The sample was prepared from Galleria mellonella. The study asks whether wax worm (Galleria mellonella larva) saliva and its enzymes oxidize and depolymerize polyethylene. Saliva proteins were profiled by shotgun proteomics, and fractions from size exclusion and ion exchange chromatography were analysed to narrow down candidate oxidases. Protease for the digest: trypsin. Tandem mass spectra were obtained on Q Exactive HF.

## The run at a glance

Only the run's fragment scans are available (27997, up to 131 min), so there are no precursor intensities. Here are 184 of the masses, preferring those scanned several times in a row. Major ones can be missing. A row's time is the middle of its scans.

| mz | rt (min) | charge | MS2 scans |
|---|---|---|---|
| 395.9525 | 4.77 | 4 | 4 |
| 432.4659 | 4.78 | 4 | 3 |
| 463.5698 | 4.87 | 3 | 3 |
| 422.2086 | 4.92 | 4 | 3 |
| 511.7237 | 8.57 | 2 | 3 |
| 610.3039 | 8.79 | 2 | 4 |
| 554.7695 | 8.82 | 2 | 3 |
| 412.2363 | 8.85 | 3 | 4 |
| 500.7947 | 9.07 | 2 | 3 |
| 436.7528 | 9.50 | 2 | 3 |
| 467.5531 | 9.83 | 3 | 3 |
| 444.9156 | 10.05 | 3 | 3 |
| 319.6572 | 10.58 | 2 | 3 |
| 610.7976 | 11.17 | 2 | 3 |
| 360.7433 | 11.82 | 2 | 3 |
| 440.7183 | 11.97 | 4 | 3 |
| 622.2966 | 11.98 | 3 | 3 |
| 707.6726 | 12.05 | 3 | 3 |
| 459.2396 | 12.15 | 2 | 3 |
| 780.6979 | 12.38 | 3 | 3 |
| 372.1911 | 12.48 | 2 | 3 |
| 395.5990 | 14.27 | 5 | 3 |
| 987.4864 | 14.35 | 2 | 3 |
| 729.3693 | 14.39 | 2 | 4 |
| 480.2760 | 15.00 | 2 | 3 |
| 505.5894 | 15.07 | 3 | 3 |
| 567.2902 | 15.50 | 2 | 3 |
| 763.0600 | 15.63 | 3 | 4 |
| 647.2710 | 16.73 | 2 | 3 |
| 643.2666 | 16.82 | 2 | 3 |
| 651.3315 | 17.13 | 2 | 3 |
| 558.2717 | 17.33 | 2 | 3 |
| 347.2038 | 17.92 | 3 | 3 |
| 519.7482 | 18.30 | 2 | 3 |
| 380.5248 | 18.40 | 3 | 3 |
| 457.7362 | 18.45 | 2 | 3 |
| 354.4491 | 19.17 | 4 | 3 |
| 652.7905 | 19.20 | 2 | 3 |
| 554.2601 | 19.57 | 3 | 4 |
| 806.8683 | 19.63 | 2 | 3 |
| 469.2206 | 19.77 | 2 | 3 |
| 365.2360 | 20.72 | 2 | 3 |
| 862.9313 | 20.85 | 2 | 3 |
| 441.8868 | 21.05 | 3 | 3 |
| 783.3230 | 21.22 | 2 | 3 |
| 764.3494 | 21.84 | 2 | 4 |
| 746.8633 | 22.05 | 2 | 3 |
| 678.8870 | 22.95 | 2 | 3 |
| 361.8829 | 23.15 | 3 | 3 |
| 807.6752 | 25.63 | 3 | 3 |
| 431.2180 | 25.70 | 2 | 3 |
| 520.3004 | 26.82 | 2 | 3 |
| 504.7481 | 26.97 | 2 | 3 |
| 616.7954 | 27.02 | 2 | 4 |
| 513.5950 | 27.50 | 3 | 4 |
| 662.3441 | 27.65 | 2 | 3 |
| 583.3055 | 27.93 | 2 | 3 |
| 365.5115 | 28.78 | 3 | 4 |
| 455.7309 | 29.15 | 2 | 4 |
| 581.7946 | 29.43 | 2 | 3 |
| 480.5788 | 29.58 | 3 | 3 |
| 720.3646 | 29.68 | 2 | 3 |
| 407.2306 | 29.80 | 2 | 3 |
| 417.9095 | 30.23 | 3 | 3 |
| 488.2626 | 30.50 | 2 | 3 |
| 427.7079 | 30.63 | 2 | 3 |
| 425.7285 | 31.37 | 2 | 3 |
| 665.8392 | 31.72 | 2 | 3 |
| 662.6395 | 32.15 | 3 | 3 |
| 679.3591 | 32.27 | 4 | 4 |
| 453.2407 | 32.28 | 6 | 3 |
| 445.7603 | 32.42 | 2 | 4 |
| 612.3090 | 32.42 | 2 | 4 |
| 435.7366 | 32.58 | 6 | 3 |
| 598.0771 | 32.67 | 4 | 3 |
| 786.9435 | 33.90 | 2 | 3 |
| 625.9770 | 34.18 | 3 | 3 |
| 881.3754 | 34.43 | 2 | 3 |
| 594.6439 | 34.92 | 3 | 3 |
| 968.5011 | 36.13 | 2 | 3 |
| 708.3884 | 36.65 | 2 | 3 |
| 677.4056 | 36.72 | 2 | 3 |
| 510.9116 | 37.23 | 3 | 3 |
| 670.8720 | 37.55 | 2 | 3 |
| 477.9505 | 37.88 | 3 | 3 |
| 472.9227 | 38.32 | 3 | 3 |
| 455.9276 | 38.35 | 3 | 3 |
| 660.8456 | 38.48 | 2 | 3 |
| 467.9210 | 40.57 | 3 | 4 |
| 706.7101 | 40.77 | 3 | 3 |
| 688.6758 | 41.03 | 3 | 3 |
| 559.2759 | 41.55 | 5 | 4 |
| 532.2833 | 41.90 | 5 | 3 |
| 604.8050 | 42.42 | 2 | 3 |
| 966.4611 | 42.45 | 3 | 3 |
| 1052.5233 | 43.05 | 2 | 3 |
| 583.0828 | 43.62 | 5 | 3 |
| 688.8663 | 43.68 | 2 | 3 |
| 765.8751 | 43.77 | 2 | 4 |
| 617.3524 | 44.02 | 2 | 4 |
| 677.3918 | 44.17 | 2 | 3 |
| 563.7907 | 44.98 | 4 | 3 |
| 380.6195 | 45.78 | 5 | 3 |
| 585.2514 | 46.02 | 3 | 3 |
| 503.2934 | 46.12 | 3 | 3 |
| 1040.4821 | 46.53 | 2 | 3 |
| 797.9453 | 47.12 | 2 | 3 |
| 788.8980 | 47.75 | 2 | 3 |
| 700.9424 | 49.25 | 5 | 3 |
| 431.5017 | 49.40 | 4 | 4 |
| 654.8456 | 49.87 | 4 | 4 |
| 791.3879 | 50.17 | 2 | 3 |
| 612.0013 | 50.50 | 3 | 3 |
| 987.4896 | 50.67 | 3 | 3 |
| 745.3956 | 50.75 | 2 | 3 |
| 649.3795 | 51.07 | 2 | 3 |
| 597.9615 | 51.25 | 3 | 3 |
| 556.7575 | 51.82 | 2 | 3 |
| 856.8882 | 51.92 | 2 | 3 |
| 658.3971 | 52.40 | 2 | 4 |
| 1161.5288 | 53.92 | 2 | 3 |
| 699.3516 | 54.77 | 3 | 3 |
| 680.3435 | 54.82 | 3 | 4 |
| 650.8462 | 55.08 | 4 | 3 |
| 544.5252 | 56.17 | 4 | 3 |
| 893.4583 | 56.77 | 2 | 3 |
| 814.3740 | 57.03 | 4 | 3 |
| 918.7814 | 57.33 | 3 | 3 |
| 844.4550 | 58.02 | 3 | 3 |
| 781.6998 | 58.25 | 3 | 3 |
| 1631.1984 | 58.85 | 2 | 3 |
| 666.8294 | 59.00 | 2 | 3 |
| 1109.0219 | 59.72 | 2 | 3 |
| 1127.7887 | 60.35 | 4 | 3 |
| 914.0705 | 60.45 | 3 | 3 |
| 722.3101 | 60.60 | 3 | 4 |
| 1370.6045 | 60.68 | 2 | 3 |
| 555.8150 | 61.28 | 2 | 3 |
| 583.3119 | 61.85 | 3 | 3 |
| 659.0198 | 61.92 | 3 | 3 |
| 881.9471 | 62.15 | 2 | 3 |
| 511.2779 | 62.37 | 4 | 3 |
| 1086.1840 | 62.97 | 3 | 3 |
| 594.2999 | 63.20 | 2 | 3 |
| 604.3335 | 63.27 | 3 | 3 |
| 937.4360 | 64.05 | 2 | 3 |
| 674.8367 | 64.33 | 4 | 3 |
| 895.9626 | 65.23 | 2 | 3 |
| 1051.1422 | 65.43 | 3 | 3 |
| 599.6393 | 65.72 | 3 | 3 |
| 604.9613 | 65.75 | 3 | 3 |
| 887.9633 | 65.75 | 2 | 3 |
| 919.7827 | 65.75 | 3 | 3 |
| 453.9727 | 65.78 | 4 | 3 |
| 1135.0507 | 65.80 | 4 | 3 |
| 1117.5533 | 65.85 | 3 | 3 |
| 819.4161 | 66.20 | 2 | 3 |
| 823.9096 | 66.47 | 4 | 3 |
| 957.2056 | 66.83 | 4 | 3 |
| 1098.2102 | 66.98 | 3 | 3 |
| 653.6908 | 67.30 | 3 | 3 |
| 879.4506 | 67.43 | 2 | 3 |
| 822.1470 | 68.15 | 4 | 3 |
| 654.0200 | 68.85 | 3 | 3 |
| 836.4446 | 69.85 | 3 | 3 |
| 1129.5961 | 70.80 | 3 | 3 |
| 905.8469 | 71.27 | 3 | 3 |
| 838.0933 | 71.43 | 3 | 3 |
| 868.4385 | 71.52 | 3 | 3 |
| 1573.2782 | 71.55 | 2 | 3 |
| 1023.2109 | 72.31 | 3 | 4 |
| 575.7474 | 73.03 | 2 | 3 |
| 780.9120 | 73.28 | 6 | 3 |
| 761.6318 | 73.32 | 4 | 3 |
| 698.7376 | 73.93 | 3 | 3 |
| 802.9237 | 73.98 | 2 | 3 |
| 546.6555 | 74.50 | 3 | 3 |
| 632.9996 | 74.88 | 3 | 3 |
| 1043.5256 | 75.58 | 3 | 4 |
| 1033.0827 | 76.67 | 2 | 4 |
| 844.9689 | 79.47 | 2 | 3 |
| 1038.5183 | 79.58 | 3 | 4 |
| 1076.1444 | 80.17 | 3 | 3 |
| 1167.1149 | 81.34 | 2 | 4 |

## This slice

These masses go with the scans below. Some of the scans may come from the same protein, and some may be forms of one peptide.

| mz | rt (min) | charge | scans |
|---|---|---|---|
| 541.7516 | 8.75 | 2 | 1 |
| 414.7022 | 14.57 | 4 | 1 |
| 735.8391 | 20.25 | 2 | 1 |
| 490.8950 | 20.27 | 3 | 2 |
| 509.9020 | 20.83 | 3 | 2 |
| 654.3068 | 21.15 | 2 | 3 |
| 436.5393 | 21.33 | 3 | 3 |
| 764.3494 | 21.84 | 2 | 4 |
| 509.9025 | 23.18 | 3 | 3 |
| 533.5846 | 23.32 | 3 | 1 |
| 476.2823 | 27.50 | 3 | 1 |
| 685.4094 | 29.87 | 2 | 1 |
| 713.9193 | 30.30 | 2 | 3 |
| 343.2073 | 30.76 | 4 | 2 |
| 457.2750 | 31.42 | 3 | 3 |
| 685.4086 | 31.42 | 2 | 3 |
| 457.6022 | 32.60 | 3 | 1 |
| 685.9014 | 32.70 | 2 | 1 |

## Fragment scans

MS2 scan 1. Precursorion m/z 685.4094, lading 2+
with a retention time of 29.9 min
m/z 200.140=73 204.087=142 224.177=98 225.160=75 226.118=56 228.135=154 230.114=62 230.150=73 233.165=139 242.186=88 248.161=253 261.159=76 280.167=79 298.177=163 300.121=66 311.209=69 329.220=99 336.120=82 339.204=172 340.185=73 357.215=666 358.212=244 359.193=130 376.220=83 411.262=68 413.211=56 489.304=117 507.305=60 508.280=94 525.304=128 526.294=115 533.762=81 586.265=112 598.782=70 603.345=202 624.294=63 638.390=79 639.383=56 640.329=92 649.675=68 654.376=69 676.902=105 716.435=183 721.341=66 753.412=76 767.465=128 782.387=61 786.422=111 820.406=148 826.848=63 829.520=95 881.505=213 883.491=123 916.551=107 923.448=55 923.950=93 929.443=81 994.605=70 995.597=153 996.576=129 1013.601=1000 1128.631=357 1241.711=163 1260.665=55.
Top hit: KLDPSLLNIQTK 99%
From: Arylphorin (LOC113516268, Q24995)
Identified fragments: {"int LN-CO": 200.140, "b2-H2O": 224.177, "b2-NH3": 225.160, "int LN": 228.135, "int QT": 230.114, "y2-H2O": 230.150, "b2": 242.186, "y2": 248.161, "int PSL-H2O": 280.167, "int PSL": 298.177, "int DPS": 300.121, "a3": 329.220, "b3-H2O": 339.204, "b3-NH3": 340.185, "b3": 357.215, "y3-H2O": 358.212, "y3-NH3": 359.193, "y3": 376.220, "int PSLL": 411.262, "y4": 489.304, "y9²⁺": 507.305, "int PSLLN": 525.304, "y5": 603.345, "int PSLLNI": 638.390, "b6": 654.376, "p-NH3²⁺": 676.902, "y6": 716.435, "b7": 767.465, "y7": 829.520, "b8": 881.505, "y8": 916.551, "b9": 994.605, "y9-H2O": 995.597, "y9-NH3": 996.576, "y9": 1013.601, "y10": 1128.631, "y11": 1241.711}

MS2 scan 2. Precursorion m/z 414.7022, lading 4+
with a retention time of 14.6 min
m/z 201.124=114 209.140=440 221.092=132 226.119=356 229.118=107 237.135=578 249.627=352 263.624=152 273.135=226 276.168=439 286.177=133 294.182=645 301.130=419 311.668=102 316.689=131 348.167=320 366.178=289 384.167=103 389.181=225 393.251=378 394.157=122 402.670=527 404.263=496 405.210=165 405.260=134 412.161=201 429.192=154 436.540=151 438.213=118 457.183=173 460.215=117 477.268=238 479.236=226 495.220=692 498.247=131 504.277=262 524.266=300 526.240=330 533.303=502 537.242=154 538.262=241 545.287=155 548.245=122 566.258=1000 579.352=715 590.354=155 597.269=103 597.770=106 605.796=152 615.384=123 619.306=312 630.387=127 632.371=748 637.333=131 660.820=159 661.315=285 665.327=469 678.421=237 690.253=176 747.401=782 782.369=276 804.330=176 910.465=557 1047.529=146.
Top hit: GYPQYHYDVETRK 99%
From: Arylphorin (LOC113516268, Q24995)
Identified fragments: {"b2": 221.092, "y5²⁺": 316.689, "int YPQ": 389.181, "y3": 404.263, "y11³⁺": 479.236, "y8²⁺": 524.266, "int PQYH": 526.240, "y4": 533.303, "y9²⁺": 605.796, "y5": 632.371, "y10-H2O²⁺": 660.820, "y10-NH3²⁺": 661.315, "y6": 747.401, "int PQYHYD": 804.330, "y7": 910.465, "y8": 1047.529}

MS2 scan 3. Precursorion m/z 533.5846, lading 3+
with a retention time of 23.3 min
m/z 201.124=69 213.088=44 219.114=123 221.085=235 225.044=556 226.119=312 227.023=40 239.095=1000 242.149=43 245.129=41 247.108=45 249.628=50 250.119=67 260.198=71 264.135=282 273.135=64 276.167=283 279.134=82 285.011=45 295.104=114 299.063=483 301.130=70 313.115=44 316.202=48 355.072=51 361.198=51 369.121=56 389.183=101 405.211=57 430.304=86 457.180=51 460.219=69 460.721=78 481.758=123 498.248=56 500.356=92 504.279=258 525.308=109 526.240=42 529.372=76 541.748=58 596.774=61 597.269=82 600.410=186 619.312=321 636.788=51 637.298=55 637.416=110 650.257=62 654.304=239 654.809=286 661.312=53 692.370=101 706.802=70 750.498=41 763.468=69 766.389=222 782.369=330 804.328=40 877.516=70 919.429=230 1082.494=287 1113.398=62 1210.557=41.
Top hit: AGYPQYHYDVETR 90%
From: Arylphorin (LOC113516268, Q24995)
Identified fragments: {"a3": 264.135, "y2": 276.167, "b4": 389.183, "y3": 405.211, "y7²⁺": 460.219, "y7²⁺ M+1": 460.721, "y4": 504.279, "int PQYH": 526.240, "y8²⁺": 541.748, "y9-H2O²⁺": 596.774, "y9-NH3²⁺": 597.269, "y5": 619.312, "y10²⁺": 654.304, "y10²⁺ M+1": 654.809, "y6": 782.369, "int PQYHYD": 804.328, "y7": 919.429, "y8": 1082.494, "y9": 1210.557}

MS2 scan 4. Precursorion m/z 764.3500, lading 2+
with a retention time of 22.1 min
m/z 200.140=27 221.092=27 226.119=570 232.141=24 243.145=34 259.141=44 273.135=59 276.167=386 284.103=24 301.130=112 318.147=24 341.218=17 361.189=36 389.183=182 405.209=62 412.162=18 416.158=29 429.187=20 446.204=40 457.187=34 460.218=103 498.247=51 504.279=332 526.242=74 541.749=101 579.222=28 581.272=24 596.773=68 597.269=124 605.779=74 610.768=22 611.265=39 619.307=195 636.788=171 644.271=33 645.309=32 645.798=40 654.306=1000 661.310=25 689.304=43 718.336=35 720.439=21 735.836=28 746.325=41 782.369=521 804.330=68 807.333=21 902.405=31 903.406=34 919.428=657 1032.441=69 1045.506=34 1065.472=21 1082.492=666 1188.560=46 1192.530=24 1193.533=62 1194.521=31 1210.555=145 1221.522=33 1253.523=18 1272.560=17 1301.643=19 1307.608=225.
Compared with scan 3, this peptide measures about 71.05 Da lighter. Recurring here: that scan's y5, y6, y7, y7²⁺, y8, y8²⁺, y9 and y10²⁺.
Top hit: GYPQYHYDVETR 99%
From: Arylphorin (LOC113516268, Q24995)
Identified fragments: {"b2": 221.092, "int PQ": 226.119, "y2-NH3": 259.141, "int YH-CO": 273.135, "y2": 276.167, "int YH": 301.130, "b3": 318.147, "int YPQ": 389.183, "y3": 405.209, "int HYD": 416.158, "int QYH": 429.187, "b4": 446.204, "y7²⁺": 460.218, "y4": 504.279, "int PQYH": 526.242, "y8²⁺": 541.749, "int YHYD": 579.222, "y9-H2O²⁺": 596.773, "y9-NH3²⁺": 597.269, "y9²⁺": 605.779, "y5": 619.307, "y10-NH3²⁺": 645.798, "y10²⁺": 654.306, "int PQYHY": 689.304, "a6": 718.336, "y11²⁺": 735.836, "b6": 746.325, "y6": 782.369, "int PQYHYD": 804.330, "y7-NH3": 902.405, "y7-NH3 M+1": 903.406, "y7": 919.428, "y8-NH3": 1065.472, "y8": 1082.492, "y9-H2O": 1192.530, "y9-NH3": 1193.533, "y9": 1210.555, "y10": 1307.608}

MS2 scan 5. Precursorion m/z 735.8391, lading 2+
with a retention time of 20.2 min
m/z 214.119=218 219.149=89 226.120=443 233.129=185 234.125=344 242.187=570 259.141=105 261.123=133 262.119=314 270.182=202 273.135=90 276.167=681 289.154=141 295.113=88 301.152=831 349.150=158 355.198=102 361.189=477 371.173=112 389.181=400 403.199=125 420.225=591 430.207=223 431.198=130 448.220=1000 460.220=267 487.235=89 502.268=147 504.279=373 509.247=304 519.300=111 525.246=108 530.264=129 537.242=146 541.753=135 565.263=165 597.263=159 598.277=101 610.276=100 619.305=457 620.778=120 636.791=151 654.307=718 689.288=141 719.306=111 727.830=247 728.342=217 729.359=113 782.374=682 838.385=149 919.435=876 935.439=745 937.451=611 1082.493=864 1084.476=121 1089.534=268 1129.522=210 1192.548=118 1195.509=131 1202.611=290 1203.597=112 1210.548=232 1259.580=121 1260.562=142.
Compared with scan 4, the neutral mass is about 57.02 Da lighter. Shared peaks include scan 4's y5, y6, y7, y7²⁺, y8, y8²⁺, y9 and y10²⁺. Shifted by that mass: scan 4's b3 to 261.123 (b2 here), b4 to 389.181 (b3 here).
Top hit: YPQYHYDVETR 99%
From: Arylphorin (LOC113516268, Q24995)
Identified fragments: {"int PQ": 226.120, "a2": 233.129, "y2-NH3": 259.141, "b2": 261.123, "y2": 276.167, "y5-H2O²⁺": 301.152, "a3": 361.189, "b3-H2O": 371.173, "b3": 389.181, "y7²⁺": 460.220, "y4": 504.279, "y8²⁺": 541.753, "y9-NH3²⁺": 597.263, "y5": 619.305, "y10²⁺": 654.307, "y6": 782.374, "y7": 919.435, "y8": 1082.493, "y9-H2O": 1192.548, "b9": 1195.509, "y9": 1210.548}

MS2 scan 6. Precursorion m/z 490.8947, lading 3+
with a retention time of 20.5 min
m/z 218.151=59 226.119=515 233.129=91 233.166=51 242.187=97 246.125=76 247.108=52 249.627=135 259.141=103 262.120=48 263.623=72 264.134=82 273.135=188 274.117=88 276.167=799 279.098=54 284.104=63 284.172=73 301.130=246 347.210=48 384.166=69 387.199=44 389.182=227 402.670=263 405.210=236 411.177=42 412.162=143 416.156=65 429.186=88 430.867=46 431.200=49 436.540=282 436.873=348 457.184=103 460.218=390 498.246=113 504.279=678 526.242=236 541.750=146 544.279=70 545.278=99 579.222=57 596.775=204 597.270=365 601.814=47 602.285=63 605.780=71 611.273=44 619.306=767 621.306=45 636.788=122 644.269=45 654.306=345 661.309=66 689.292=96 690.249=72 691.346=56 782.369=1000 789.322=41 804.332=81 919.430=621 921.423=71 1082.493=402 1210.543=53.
The same neutral mass as scan 5, in a different charge state and at about the same time. Recurring here: scan 5's y5, y6, y7, y7²⁺, y8, y8²⁺, y9 and y10²⁺.
Top hit: YPQYHYDVETR 99%
From: Arylphorin (LOC113516268, Q24995)
Identified fragments: {"int PQ": 226.119, "a2": 233.129, "y2-NH3": 259.141, "int YH-CO": 273.135, "y2": 276.167, "int YD": 279.098, "int YH": 301.130, "y3-H2O": 387.199, "b3": 389.182, "y3": 405.210, "int HYD": 416.156, "int QYH": 429.186, "y10³⁺": 436.540, "y10³⁺ M+1": 436.873, "y7²⁺": 460.218, "y4": 504.279, "int PQYH": 526.242, "y8²⁺": 541.750, "int YHYD": 579.222, "y9-H2O²⁺": 596.775, "y9-NH3²⁺": 597.270, "y5-NH3": 602.285, "y9²⁺": 605.780, "y5": 619.306, "y10²⁺": 654.306, "y6": 782.369, "int PQYHYD": 804.332, "y7": 919.430, "y8": 1082.493, "y9": 1210.543}

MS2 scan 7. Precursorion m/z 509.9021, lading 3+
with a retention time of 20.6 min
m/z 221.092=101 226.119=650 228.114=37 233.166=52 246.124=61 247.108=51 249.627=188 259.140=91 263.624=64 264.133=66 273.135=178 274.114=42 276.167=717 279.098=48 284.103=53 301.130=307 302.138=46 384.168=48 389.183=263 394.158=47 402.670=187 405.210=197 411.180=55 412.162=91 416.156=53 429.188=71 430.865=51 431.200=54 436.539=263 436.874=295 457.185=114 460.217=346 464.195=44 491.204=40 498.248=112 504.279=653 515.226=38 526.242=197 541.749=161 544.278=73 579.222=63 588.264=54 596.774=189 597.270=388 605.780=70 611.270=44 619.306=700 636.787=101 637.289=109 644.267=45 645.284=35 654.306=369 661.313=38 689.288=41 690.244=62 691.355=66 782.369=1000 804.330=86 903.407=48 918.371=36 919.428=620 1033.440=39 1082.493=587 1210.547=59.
The same neutral mass as scan 4, at another charge. Recurring here: scan 4's y6, y7, y7²⁺, y8, y8²⁺, y9, y9²⁺ and y10²⁺.
Top hit: GYPQYHYDVETR 99%
From: Arylphorin (LOC113516268, Q24995)
Identified fragments: {"b2": 221.092, "int PQ": 226.119, "y2-NH3": 259.140, "int YH-CO": 273.135, "y2": 276.167, "int YD": 279.098, "int YH": 301.130, "int YPQ": 389.183, "y3": 405.210, "int HYD": 416.156, "int QYH": 429.188, "y10³⁺": 436.539, "y10³⁺ M+1": 436.874, "y7²⁺": 460.217, "int YHY": 464.195, "y4": 504.279, "int HYDV": 515.226, "int PQYH": 526.242, "y8²⁺": 541.749, "int YHYD": 579.222, "y9-H2O²⁺": 596.774, "y9-NH3²⁺": 597.270, "y9²⁺": 605.780, "y5": 619.306, "y10²⁺": 654.306, "y6": 782.369, "int PQYHYD": 804.330, "y7": 919.428, "y8": 1082.493, "y9": 1210.547}

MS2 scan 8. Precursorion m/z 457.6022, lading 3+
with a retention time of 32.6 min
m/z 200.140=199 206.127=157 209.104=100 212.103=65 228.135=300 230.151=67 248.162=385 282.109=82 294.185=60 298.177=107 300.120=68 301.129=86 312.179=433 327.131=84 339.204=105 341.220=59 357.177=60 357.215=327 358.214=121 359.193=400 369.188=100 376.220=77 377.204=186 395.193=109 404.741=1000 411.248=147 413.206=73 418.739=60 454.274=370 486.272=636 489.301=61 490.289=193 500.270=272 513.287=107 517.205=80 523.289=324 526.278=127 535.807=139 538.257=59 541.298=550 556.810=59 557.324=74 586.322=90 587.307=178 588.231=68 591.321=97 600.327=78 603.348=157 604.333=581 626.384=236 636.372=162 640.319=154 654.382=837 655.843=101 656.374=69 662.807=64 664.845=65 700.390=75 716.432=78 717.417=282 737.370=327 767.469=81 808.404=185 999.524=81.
Relative to scan 1, the neutral mass is about 0.98 Da heavier. Recurring here: scan 1's b3, b6, b7 and y2. Shifted by that mass: scan 1's y3 to 377.204, y4 to 490.289, y5 to 604.333, y6 to 717.417.
Top hit: KLDPSLLNIQ[+0.9840]TK 85%; else KLDPSLLN[+0.9840]IQTK 10%
Positional isomers that this scan does not fully resolve.
From: Arylphorin (LOC113516268, Q24995)
Identified fragments for the first candidate: {"int LN-CO": 200.140, "int LN": 228.135, "y2-H2O": 230.151, "y2": 248.162, "int DPS-H2O": 282.109, "int PSL": 298.177, "int DPS": 300.120, "b3-H2O": 339.204, "int LLN": 341.220, "int NIQ[+0.9840]": 357.177, "b3": 357.215, "y3-H2O": 359.193, "y3": 377.204, "int LDPS": 413.206, "y4": 490.289, "b5-H2O": 523.289, "b5": 541.298, "y5-H2O": 586.322, "y5-NH3": 587.307, "y5": 604.333, "b6-H2O": 636.372, "b6": 654.382, "y6-NH3": 700.390, "y6": 717.417, "b7": 767.469}

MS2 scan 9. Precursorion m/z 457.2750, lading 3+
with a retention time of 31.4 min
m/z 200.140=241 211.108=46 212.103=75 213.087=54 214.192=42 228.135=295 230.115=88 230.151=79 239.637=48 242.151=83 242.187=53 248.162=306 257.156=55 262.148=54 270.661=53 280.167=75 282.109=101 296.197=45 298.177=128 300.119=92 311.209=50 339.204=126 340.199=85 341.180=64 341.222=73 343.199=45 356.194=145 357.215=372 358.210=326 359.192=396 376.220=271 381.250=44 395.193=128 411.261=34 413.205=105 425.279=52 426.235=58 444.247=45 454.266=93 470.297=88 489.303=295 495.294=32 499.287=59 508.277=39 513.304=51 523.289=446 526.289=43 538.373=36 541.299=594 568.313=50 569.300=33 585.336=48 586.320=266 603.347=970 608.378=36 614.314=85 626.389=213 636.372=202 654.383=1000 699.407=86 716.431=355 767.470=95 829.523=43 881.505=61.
The same neutral mass as scan 1, in a different charge state, but 2 min later. Recurring here: that scan's b7, b8, y2, y3, y4, y5, y6 and y7.
Top hit: KLDPSLLNIQTK 99%
From: Arylphorin (LOC113516268, Q24995)
Identified fragments: {"int LN-CO": 200.140, "int QT-H2O": 212.103, "int DP": 213.087, "a2": 214.192, "int LN": 228.135, "int QT": 230.115, "y2-H2O": 230.151, "int IQ": 242.151, "b2": 242.187, "y2": 248.162, "b5-H2O²⁺": 262.148, "int PSL-H2O": 280.167, "int DPS-H2O": 282.109, "int PSL": 298.177, "int DPS": 300.119, "b3-H2O": 339.204, "int IQT": 343.199, "int NIQ": 356.194, "b3": 357.215, "y3-H2O": 358.210, "y3-NH3": 359.192, "y3": 376.220, "int PSLL": 411.261, "int LDPS": 413.205, "b4": 454.266, "y4": 489.303, "a5": 513.304, "b5-H2O": 523.289, "b5": 541.299, "y5-H2O": 585.336, "y5-NH3": 586.320, "y5": 603.347, "a6": 626.389, "b6-H2O": 636.372, "b6": 654.383, "y6-NH3": 699.407, "y6": 716.431, "b7": 767.470, "y7": 829.523, "b8": 881.505}

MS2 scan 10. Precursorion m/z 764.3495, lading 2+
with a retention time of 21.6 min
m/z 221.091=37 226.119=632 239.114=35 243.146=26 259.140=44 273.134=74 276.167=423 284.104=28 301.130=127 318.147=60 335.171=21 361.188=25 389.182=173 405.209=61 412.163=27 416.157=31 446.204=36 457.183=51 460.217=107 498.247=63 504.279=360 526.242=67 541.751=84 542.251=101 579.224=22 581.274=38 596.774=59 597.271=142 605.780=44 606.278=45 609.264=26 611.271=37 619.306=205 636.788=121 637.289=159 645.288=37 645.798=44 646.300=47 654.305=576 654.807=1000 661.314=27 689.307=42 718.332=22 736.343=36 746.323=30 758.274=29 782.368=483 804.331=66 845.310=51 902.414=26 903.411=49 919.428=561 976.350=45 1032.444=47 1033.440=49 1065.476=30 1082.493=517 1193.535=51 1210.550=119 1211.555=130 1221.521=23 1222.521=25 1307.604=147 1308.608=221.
The same neutral mass as scan 7, at another charge. Shared peaks include scan 7's y6, y7, y7²⁺, y8, y8²⁺, y9, y9²⁺ and y10²⁺.
Top hit: GYPQYHYDVETR 99%
From: Arylphorin (LOC113516268, Q24995)
Identified fragments: {"b2": 221.091, "int PQ": 226.119, "y2-NH3": 259.140, "int YH-CO": 273.134, "y2": 276.167, "int YH": 301.130, "b3": 318.147, "int YPQ": 389.182, "y3": 405.209, "int HYD": 416.157, "b4": 446.204, "y7²⁺": 460.217, "y4": 504.279, "int PQYH": 526.242, "y8²⁺": 541.751, "y8²⁺ M+1": 542.251, "int YHYD": 579.224, "a5": 581.274, "y9-H2O²⁺": 596.774, "y9-NH3²⁺": 597.271, "y9²⁺": 605.780, "y9²⁺ M+1": 606.278, "b5": 609.264, "y5": 619.306, "y10-NH3²⁺": 645.798, "y10-NH3²⁺ M+1": 646.300, "y10²⁺": 654.305, "int PQYHY": 689.307, "a6": 718.332, "b6": 746.323, "y6": 782.368, "int PQYHYD": 804.331, "y7": 919.428, "y8": 1082.493, "y9": 1210.550, "y9 M+1": 1211.555, "y10": 1307.604, "y10 M+1": 1308.608}

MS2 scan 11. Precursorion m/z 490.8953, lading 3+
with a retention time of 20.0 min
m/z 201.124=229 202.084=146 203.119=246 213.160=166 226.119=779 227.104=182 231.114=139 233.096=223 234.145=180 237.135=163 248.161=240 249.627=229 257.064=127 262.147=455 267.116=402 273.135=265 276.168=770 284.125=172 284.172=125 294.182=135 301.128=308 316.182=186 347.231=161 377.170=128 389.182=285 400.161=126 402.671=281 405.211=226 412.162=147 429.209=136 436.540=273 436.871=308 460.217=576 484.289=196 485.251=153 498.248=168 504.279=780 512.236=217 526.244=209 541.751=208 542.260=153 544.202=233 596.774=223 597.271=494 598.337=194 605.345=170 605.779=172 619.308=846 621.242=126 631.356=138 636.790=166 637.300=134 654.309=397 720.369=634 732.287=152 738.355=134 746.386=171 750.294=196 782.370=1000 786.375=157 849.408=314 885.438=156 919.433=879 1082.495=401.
Same neutral mass as scan 5, at another charge and at about the same time. The peaks in common include that scan's y4, y5, y6, y7, y7²⁺, y8, y8²⁺ and y10²⁺.
Top hit: YPQYHYDVETR 99%
From: Arylphorin (LOC113516268, Q24995)
Identified fragments: {"int PQ": 226.119, "int YH-CO": 273.135, "y2": 276.168, "int YH": 301.128, "b3": 389.182, "y3": 405.211, "y10³⁺": 436.540, "y10³⁺ M+1": 436.871, "y7²⁺": 460.217, "y4": 504.279, "int PQYH": 526.244, "y8²⁺": 541.751, "y9-H2O²⁺": 596.774, "y9-NH3²⁺": 597.271, "y9²⁺": 605.779, "y5": 619.308, "y10²⁺": 654.309, "y6": 782.370, "y7": 919.433, "y8": 1082.495}

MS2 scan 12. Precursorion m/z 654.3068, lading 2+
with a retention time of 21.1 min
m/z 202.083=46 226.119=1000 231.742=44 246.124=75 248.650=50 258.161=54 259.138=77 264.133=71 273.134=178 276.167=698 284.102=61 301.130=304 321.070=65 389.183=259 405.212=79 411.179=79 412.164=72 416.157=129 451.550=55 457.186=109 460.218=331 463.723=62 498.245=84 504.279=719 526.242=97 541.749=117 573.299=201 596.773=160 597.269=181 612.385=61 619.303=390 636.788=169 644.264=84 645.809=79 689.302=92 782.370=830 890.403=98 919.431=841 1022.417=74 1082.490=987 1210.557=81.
Relative to scan 6, this peptide measures about 163.06 Da lighter. The peaks in common include that scan's y4, y5, y6, y7, y7²⁺, y8, y8²⁺ and y9. Shifted by that mass: that scan's b3 to 226.119 (b2 here).
Top hit: PQYHYDVETR 99%
From: Arylphorin (LOC113516268, Q24995)
Identified fragments: {"b2": 226.119, "y2-NH3": 259.138, "int YH-CO": 273.134, "y2": 276.167, "int YH": 301.130, "b3": 389.183, "y3": 405.212, "int HYD": 416.157, "y7²⁺": 460.218, "a4": 498.245, "y4": 504.279, "b4": 526.242, "y8²⁺": 541.749, "y9-H2O²⁺": 596.773, "y9-NH3²⁺": 597.269, "y5": 619.303, "b5": 689.302, "y6": 782.370, "y7": 919.431, "y8": 1082.490, "y9": 1210.557}

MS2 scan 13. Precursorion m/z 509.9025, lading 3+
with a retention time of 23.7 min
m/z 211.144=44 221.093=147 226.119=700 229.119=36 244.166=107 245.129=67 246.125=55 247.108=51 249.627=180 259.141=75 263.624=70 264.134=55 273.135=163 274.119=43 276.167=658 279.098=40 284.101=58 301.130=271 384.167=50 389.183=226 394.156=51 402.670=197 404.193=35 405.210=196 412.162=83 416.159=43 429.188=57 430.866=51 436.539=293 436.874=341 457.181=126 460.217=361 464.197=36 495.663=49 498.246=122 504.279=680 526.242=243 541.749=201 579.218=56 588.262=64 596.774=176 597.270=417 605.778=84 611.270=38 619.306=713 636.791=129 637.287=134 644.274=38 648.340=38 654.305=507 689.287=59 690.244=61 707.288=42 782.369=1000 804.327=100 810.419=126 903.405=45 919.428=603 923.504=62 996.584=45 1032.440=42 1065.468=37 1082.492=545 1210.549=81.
The same neutral mass as scan 4, at another charge, but 2 min later. Recurring here: that scan's y6, y7, y7²⁺, y8, y8²⁺, y9, y9²⁺ and y10²⁺.
Top hit: GYPQYHYDVETR 99%
From: Arylphorin (LOC113516268, Q24995)
Identified fragments: {"b2": 221.093, "int PQ": 226.119, "int VE": 229.119, "y2-NH3": 259.141, "int YH-CO": 273.135, "y2": 276.167, "int YD": 279.098, "int YH": 301.130, "int YPQ": 389.183, "y3": 405.210, "int HYD": 416.159, "int QYH": 429.188, "y10³⁺": 436.539, "y10³⁺ M+1": 436.874, "y7²⁺": 460.217, "int YHY": 464.197, "y4": 504.279, "int PQYH": 526.242, "y8²⁺": 541.749, "int YHYD": 579.218, "y9-H2O²⁺": 596.774, "y9-NH3²⁺": 597.270, "y9²⁺": 605.778, "y5": 619.306, "y10²⁺": 654.305, "y6": 782.369, "int PQYHYD": 804.327, "y7": 919.428, "y8-NH3": 1065.468, "y8": 1082.492, "y9": 1210.549}

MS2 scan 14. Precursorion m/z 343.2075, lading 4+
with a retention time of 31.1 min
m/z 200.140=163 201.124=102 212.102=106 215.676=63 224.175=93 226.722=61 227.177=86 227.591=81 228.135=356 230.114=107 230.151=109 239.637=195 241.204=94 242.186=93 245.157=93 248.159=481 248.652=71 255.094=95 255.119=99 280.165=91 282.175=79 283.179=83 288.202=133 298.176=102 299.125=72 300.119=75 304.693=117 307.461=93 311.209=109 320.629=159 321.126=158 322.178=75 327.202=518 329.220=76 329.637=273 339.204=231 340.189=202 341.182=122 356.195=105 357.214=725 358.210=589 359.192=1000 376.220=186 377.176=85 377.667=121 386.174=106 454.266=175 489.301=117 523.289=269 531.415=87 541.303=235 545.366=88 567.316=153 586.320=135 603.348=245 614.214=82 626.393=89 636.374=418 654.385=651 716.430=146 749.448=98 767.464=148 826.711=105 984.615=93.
The same neutral mass as scan 9, in a different charge state and at about the same time. Shared peaks include scan 9's b5, b6, b7, y2, y3, y4, y5 and y6.
Top hit: KLDPSLLNIQTK 99%
From: Arylphorin (LOC113516268, Q24995)
Identified fragments: {"int LN-CO": 200.140, "int SL": 201.124, "int QT-H2O": 212.102, "b2-H2O": 224.175, "int LL": 227.177, "int LN": 228.135, "int QT": 230.114, "y2-H2O": 230.151, "b2": 242.186, "y4²⁺": 245.157, "y2": 248.159, "int PSL-H2O": 280.165, "int PSL": 298.176, "int DPS": 300.119, "a3": 329.220, "b3-H2O": 339.204, "b3-NH3": 340.189, "int NIQ": 356.195, "b3": 357.214, "y3-H2O": 358.210, "y3-NH3": 359.192, "y3": 376.220, "b4": 454.266, "y4": 489.301, "b5-H2O": 523.289, "b5": 541.303, "y5-NH3": 586.320, "y5": 603.348, "b6-H2O": 636.374, "b6": 654.385, "y6": 716.430, "b7-H2O": 749.448, "b7": 767.464}

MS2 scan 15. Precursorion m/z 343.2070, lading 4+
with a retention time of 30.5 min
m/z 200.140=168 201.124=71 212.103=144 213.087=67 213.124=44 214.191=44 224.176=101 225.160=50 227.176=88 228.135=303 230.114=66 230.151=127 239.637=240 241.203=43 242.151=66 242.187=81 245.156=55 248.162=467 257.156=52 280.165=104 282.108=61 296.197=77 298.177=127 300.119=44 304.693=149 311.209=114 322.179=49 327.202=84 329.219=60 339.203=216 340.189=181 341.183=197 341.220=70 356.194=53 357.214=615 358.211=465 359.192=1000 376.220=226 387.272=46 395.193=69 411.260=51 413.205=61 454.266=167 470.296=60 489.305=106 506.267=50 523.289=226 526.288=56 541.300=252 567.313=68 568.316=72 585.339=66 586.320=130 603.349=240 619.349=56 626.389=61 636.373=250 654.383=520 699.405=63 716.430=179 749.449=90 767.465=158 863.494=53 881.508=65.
Same precursor as scan 14. Shared peaks include that scan's b6, b7, y2, y3, y4, y4²⁺, y5 and y6.
Top hit: KLDPSLLNIQTK 99%
From: Arylphorin (LOC113516268, Q24995)
Identified fragments: {"int LN-CO": 200.140, "int SL": 201.124, "int QT-H2O": 212.103, "int DP": 213.087, "a2": 214.191, "b2-H2O": 224.176, "b2-NH3": 225.160, "int LL": 227.176, "int LN": 228.135, "int QT": 230.114, "y2-H2O": 230.151, "int IQ": 242.151, "b2": 242.187, "y4²⁺": 245.156, "y2": 248.162, "int PSL-H2O": 280.165, "int DPS-H2O": 282.108, "int PSL": 298.177, "int DPS": 300.119, "a3": 329.219, "b3-H2O": 339.203, "b3-NH3": 340.189, "int LLN": 341.220, "int NIQ": 356.194, "b3": 357.214, "y3-H2O": 358.211, "y3-NH3": 359.192, "y3": 376.220, "int PSLL": 411.260, "int LDPS": 413.205, "b4": 454.266, "y4": 489.305, "b5-H2O": 523.289, "b5": 541.300, "y5-H2O": 585.339, "y5-NH3": 586.320, "y5": 603.349, "a6": 626.389, "b6-H2O": 636.373, "b6": 654.383, "y6-NH3": 699.405, "y6": 716.430, "b7-H2O": 749.449, "b7": 767.465, "b8-H2O": 863.494, "b8": 881.508}

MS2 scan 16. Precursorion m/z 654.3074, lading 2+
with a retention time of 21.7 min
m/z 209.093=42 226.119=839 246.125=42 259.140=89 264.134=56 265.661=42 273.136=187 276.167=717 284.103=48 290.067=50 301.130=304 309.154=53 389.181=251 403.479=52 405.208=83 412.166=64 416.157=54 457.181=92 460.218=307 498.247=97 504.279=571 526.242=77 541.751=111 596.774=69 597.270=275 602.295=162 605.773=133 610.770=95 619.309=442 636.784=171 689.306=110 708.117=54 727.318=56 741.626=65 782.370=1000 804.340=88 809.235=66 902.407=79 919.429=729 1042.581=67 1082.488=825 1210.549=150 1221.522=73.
Same precursor as scan 12. Shared peaks include that scan's y4, y5, y6, y7, y7²⁺, y8, y8²⁺ and y9.
Top hit: PQYHYDVETR 99%
From: Arylphorin (LOC113516268, Q24995)
Identified fragments: {"b2-NH3": 209.093, "b2": 226.119, "y2-NH3": 259.140, "int YH-CO": 273.136, "y2": 276.167, "int YH": 301.130, "b3": 389.181, "y3": 405.208, "int HYD": 416.157, "y7²⁺": 460.218, "a4": 498.247, "y4": 504.279, "b4": 526.242, "y8²⁺": 541.751, "y9-H2O²⁺": 596.774, "y9-NH3²⁺": 597.270, "y9²⁺": 605.773, "y5": 619.309, "b5": 689.306, "y6": 782.370, "b6": 804.340, "y7-NH3": 902.407, "y7": 919.429, "y8": 1082.488, "y9": 1210.549}

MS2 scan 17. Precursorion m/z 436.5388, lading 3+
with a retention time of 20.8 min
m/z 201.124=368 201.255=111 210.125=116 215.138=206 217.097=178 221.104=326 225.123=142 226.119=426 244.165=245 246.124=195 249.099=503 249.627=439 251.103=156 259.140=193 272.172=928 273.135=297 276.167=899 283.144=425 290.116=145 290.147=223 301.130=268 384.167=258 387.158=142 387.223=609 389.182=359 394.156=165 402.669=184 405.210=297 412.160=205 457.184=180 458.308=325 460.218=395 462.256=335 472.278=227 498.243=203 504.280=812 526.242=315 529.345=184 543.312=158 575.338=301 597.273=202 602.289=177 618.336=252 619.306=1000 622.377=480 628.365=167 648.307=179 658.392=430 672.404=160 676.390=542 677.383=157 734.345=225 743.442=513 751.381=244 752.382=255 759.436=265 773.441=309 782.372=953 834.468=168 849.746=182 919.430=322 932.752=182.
The same neutral mass as scan 12, in a different charge state and at about the same time. Recurring here: that scan's b4, y2, y3, y4, y5, y6, y7 and y7²⁺.
Top hit: PQYHYDVETR 99%
From: Arylphorin (LOC113516268, Q24995)
Identified fragments: {"b2": 226.119, "y2-NH3": 259.140, "y2": 276.167, "b3": 389.182, "b6-NH3²⁺": 394.156, "b6²⁺": 402.669, "y3": 405.210, "y7²⁺": 460.218, "y4": 504.280, "b4": 526.242, "y5": 619.306, "y6": 782.372, "y7": 919.430}

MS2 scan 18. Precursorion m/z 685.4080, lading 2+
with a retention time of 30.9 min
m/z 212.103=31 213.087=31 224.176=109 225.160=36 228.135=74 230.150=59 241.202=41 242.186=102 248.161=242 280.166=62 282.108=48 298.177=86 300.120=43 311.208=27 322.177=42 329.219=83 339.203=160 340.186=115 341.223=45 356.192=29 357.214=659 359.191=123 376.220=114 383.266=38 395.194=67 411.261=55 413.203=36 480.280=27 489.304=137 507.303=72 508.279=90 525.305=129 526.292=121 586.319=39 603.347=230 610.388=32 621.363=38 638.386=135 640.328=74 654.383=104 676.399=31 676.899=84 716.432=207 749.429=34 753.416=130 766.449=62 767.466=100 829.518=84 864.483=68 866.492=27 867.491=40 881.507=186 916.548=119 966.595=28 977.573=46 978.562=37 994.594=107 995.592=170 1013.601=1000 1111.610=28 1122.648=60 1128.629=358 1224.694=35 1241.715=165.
Same neutral mass as scan 14, at another charge and at about the same time. Recurring here: that scan's b3, b6, b7, y2, y3, y4, y5 and y6.
Top hit: KLDPSLLNIQTK 99%
From: Arylphorin (LOC113516268, Q24995)
Identified fragments: {"int DP": 213.087, "b2-H2O": 224.176, "b2-NH3": 225.160, "int LN": 228.135, "y2-H2O": 230.150, "b2": 242.186, "y2": 248.161, "int PSL-H2O": 280.166, "int DPS-H2O": 282.108, "int PSL": 298.177, "int DPS": 300.120, "a3": 329.219, "b3-H2O": 339.203, "b3-NH3": 340.186, "int NIQ": 356.192, "b3": 357.214, "y3-NH3": 359.191, "y3": 376.220, "int PSLL": 411.261, "int LDPS": 413.203, "y4": 489.304, "y9²⁺": 507.303, "int PSLLN": 525.305, "y5-NH3": 586.319, "y5": 603.347, "y11²⁺": 621.363, "int PSLLNI": 638.386, "b6": 654.383, "p-H2O²⁺": 676.399, "p-NH3²⁺": 676.899, "y6": 716.432, "b7": 767.466, "y7": 829.518, "b8-NH3": 864.483, "b8": 881.507, "y8": 916.548, "a9": 966.595, "b9-NH3": 977.573, "b9": 994.594, "y9-H2O": 995.592, "y9": 1013.601, "y10-NH3": 1111.610, "b10": 1122.648, "y10": 1128.629, "y11-NH3": 1224.694, "y11": 1241.715}

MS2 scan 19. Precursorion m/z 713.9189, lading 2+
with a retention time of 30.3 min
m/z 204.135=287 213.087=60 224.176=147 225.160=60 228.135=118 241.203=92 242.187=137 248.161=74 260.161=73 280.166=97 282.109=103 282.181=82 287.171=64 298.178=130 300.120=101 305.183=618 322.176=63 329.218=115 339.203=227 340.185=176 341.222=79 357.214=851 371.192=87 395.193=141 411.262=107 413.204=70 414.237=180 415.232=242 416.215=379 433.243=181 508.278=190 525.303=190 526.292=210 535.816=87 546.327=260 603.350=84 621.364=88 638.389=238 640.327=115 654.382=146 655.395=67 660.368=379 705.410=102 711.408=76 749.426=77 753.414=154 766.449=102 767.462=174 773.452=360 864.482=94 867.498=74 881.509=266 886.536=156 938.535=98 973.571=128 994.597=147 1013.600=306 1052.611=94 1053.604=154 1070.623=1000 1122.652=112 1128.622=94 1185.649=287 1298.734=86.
Top hit: unassigned

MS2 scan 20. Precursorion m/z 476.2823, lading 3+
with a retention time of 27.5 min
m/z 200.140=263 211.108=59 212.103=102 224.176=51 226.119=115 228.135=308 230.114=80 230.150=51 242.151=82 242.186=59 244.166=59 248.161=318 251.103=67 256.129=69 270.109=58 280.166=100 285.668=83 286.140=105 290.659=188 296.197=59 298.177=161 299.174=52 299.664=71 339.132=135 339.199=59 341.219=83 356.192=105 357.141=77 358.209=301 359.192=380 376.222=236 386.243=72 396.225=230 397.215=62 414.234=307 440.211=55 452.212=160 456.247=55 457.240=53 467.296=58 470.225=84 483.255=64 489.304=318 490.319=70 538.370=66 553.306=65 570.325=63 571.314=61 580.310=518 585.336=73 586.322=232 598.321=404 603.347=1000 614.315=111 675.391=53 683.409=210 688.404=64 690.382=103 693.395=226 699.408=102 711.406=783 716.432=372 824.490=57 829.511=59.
Top hit: KLD[+57.0215]PSLLNIQTK 40%; else [+57.0215]-KLDPSLLNIQTK 25%; else K[+57.0215]LDPSLLNIQTK 10%
Positional isomers that this scan does not fully resolve.
From: Arylphorin (LOC113516268, Q24995), if the peptide is right
Identified fragments for the first candidate: {"int LN-CO": 200.140, "int QT-H2O": 212.103, "b2-H2O": 224.176, "int LN": 228.135, "int QT": 230.114, "y2-H2O": 230.150, "int IQ": 242.151, "b2": 242.186, "y2": 248.161, "int D[+57.0215]P": 270.109, "int PSL-H2O": 280.166, "int LD[+57.0215]": 286.140, "b5-H2O²⁺": 290.659, "int PSL": 298.177, "b5²⁺": 299.664, "int D[+57.0215]PS-H2O": 339.132, "int LLN": 341.219, "int NIQ": 356.192, "int D[+57.0215]PS": 357.141, "y3-H2O": 358.209, "y3-NH3": 359.192, "y3": 376.222, "a3": 386.243, "b3-H2O": 396.225, "b3": 414.234, "int NIQT": 457.240, "int LD[+57.0215]PS": 470.225, "y4": 489.304, "a5": 570.325, "b5-H2O": 580.310, "y5-H2O": 585.336, "y5-NH3": 586.322, "b5": 598.321, "y5": 603.347, "a6": 683.409, "b6-H2O": 693.395, "y6-NH3": 699.408, "b6": 711.406, "y6": 716.432, "b7": 824.490, "y7": 829.511}

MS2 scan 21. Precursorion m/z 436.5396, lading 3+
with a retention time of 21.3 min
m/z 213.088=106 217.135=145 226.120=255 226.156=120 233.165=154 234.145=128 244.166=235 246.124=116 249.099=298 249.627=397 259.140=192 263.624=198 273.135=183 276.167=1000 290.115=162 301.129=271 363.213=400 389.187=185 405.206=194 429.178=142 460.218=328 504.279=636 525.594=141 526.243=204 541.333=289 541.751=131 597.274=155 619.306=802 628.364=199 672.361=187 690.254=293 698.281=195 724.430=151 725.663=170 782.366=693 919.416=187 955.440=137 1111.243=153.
The same neutral mass as scan 12, at another charge and at about the same time. Recurring here: scan 12's y2, y3, y4, y5, y6, y7, y7²⁺ and y8²⁺.
Top hit: PQYHYDVETR 99%
From: Arylphorin (LOC113516268, Q24995)
Identified fragments: {"b2": 226.120, "y2-NH3": 259.140, "b4²⁺": 263.624, "int YH-CO": 273.135, "y2": 276.167, "int YH": 301.129, "b3": 389.187, "y3": 405.206, "y7²⁺": 460.218, "y4": 504.279, "b4": 526.243, "y8²⁺": 541.751, "y9-NH3²⁺": 597.274, "y5": 619.306, "y6": 782.366, "y7": 919.416}

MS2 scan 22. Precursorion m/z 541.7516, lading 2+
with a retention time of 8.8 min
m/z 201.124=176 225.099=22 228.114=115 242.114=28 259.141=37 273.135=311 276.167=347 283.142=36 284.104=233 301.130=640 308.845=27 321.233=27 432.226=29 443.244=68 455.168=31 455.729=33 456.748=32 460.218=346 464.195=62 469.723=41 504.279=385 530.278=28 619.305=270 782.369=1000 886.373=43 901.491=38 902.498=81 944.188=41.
Compared with scan 17, this peptide measures about 225.11 Da lighter. Shared peaks include that scan's y2, y4, y5, y6 and y7²⁺. Shifted by that mass: scan 17's b4 to 301.130 (b2 here).
Top hit: YHYDVETR 99%
From: Arylphorin (LOC113516268, Q24995)
Identified fragments: {"y2-NH3": 259.141, "a2": 273.135, "y2": 276.167, "b2": 301.130, "y7²⁺": 460.218, "b3": 464.195, "y4": 504.279, "y5": 619.305, "y6": 782.369}

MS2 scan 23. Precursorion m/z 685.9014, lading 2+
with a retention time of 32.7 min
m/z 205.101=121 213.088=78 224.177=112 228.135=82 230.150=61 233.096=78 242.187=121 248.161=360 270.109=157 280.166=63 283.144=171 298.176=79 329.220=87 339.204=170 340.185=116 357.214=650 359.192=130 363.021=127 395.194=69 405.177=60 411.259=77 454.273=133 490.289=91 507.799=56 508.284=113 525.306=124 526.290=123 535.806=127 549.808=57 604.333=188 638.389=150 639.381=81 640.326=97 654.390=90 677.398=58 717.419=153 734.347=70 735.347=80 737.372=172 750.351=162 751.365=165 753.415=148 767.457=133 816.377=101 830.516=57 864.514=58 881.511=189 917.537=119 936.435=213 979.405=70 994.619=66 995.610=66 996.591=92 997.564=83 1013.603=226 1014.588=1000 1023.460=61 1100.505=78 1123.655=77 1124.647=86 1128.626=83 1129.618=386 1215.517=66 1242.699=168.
The same neutral mass as scan 8, at another charge and at about the same time. Shared peaks include scan 8's b3, b6, y2, y4, y5 and y6.
Top hit: KLDPSLLNIQ[+0.9840]TK 98%
From: Arylphorin (LOC113516268, Q24995)
Identified fragments: {"int DP": 213.088, "b2-H2O": 224.177, "int LN": 228.135, "y2-H2O": 230.150, "b2": 242.187, "y2": 248.161, "int PSL-H2O": 280.166, "int PSL": 298.176, "a3": 329.220, "b3-H2O": 339.204, "b3-NH3": 340.185, "b3": 357.214, "y3-H2O": 359.192, "int PSLL": 411.259, "b4": 454.273, "y4": 490.289, "y9²⁺": 507.799, "int PSLLN": 525.306, "y5": 604.333, "int PSLLNI": 638.389, "b6": 654.390, "p-NH3²⁺": 677.398, "y6": 717.419, "b8": 881.511, "y8": 917.537, "y9-H2O": 996.591, "y9-NH3": 997.564, "y9": 1014.588, "b10": 1123.655, "y10": 1129.618, "y11": 1242.699}

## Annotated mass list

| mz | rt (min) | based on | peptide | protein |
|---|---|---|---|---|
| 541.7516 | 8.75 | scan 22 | YHYDVETR | LOC113516268 |
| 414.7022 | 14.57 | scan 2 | GYPQYHYDVETRK | LOC113516268 |
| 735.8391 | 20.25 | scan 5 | YPQYHYDVETR | LOC113516268 |
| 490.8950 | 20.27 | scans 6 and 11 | YPQYHYDVETR | LOC113516268 |
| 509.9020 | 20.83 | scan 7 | GYPQYHYDVETR | LOC113516268 |
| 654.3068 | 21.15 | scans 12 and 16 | PQYHYDVETR | LOC113516268 |
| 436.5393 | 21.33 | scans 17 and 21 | PQYHYDVETR | LOC113516268 |
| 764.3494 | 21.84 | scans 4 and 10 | GYPQYHYDVETR | LOC113516268 |
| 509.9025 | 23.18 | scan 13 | GYPQYHYDVETR | LOC113516268 |
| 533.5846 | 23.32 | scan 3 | AGYPQYHYDVETR | LOC113516268 |
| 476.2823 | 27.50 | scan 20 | KLD[+57.0215]PSLLNIQTK (only a guess) | LOC113516268, if the peptide is right |
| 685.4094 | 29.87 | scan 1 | KLDPSLLNIQTK | LOC113516268 |
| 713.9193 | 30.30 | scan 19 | unknown | - |
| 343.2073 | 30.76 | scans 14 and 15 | KLDPSLLNIQTK | LOC113516268 |
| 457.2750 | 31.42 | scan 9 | KLDPSLLNIQTK | LOC113516268 |
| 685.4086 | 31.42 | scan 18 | KLDPSLLNIQTK | LOC113516268 |
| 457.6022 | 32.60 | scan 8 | KLDPSLLNIQ[+0.9840]TK (site uncertain) | LOC113516268 |
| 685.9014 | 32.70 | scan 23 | KLDPSLLNIQ[+0.9840]TK | LOC113516268 |

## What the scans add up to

- Scans 1, 2, 3, 4, 5, 6, 7, 8, 9, 10, 11, 12, 13, 14, 15, 16, 17, 18, 21, 22 and 23: 7 peptides of Arylphorin (LOC113516268, Q24995). These scans cover residues 16-40 of its 702 residues. Scan 20 may belong here too.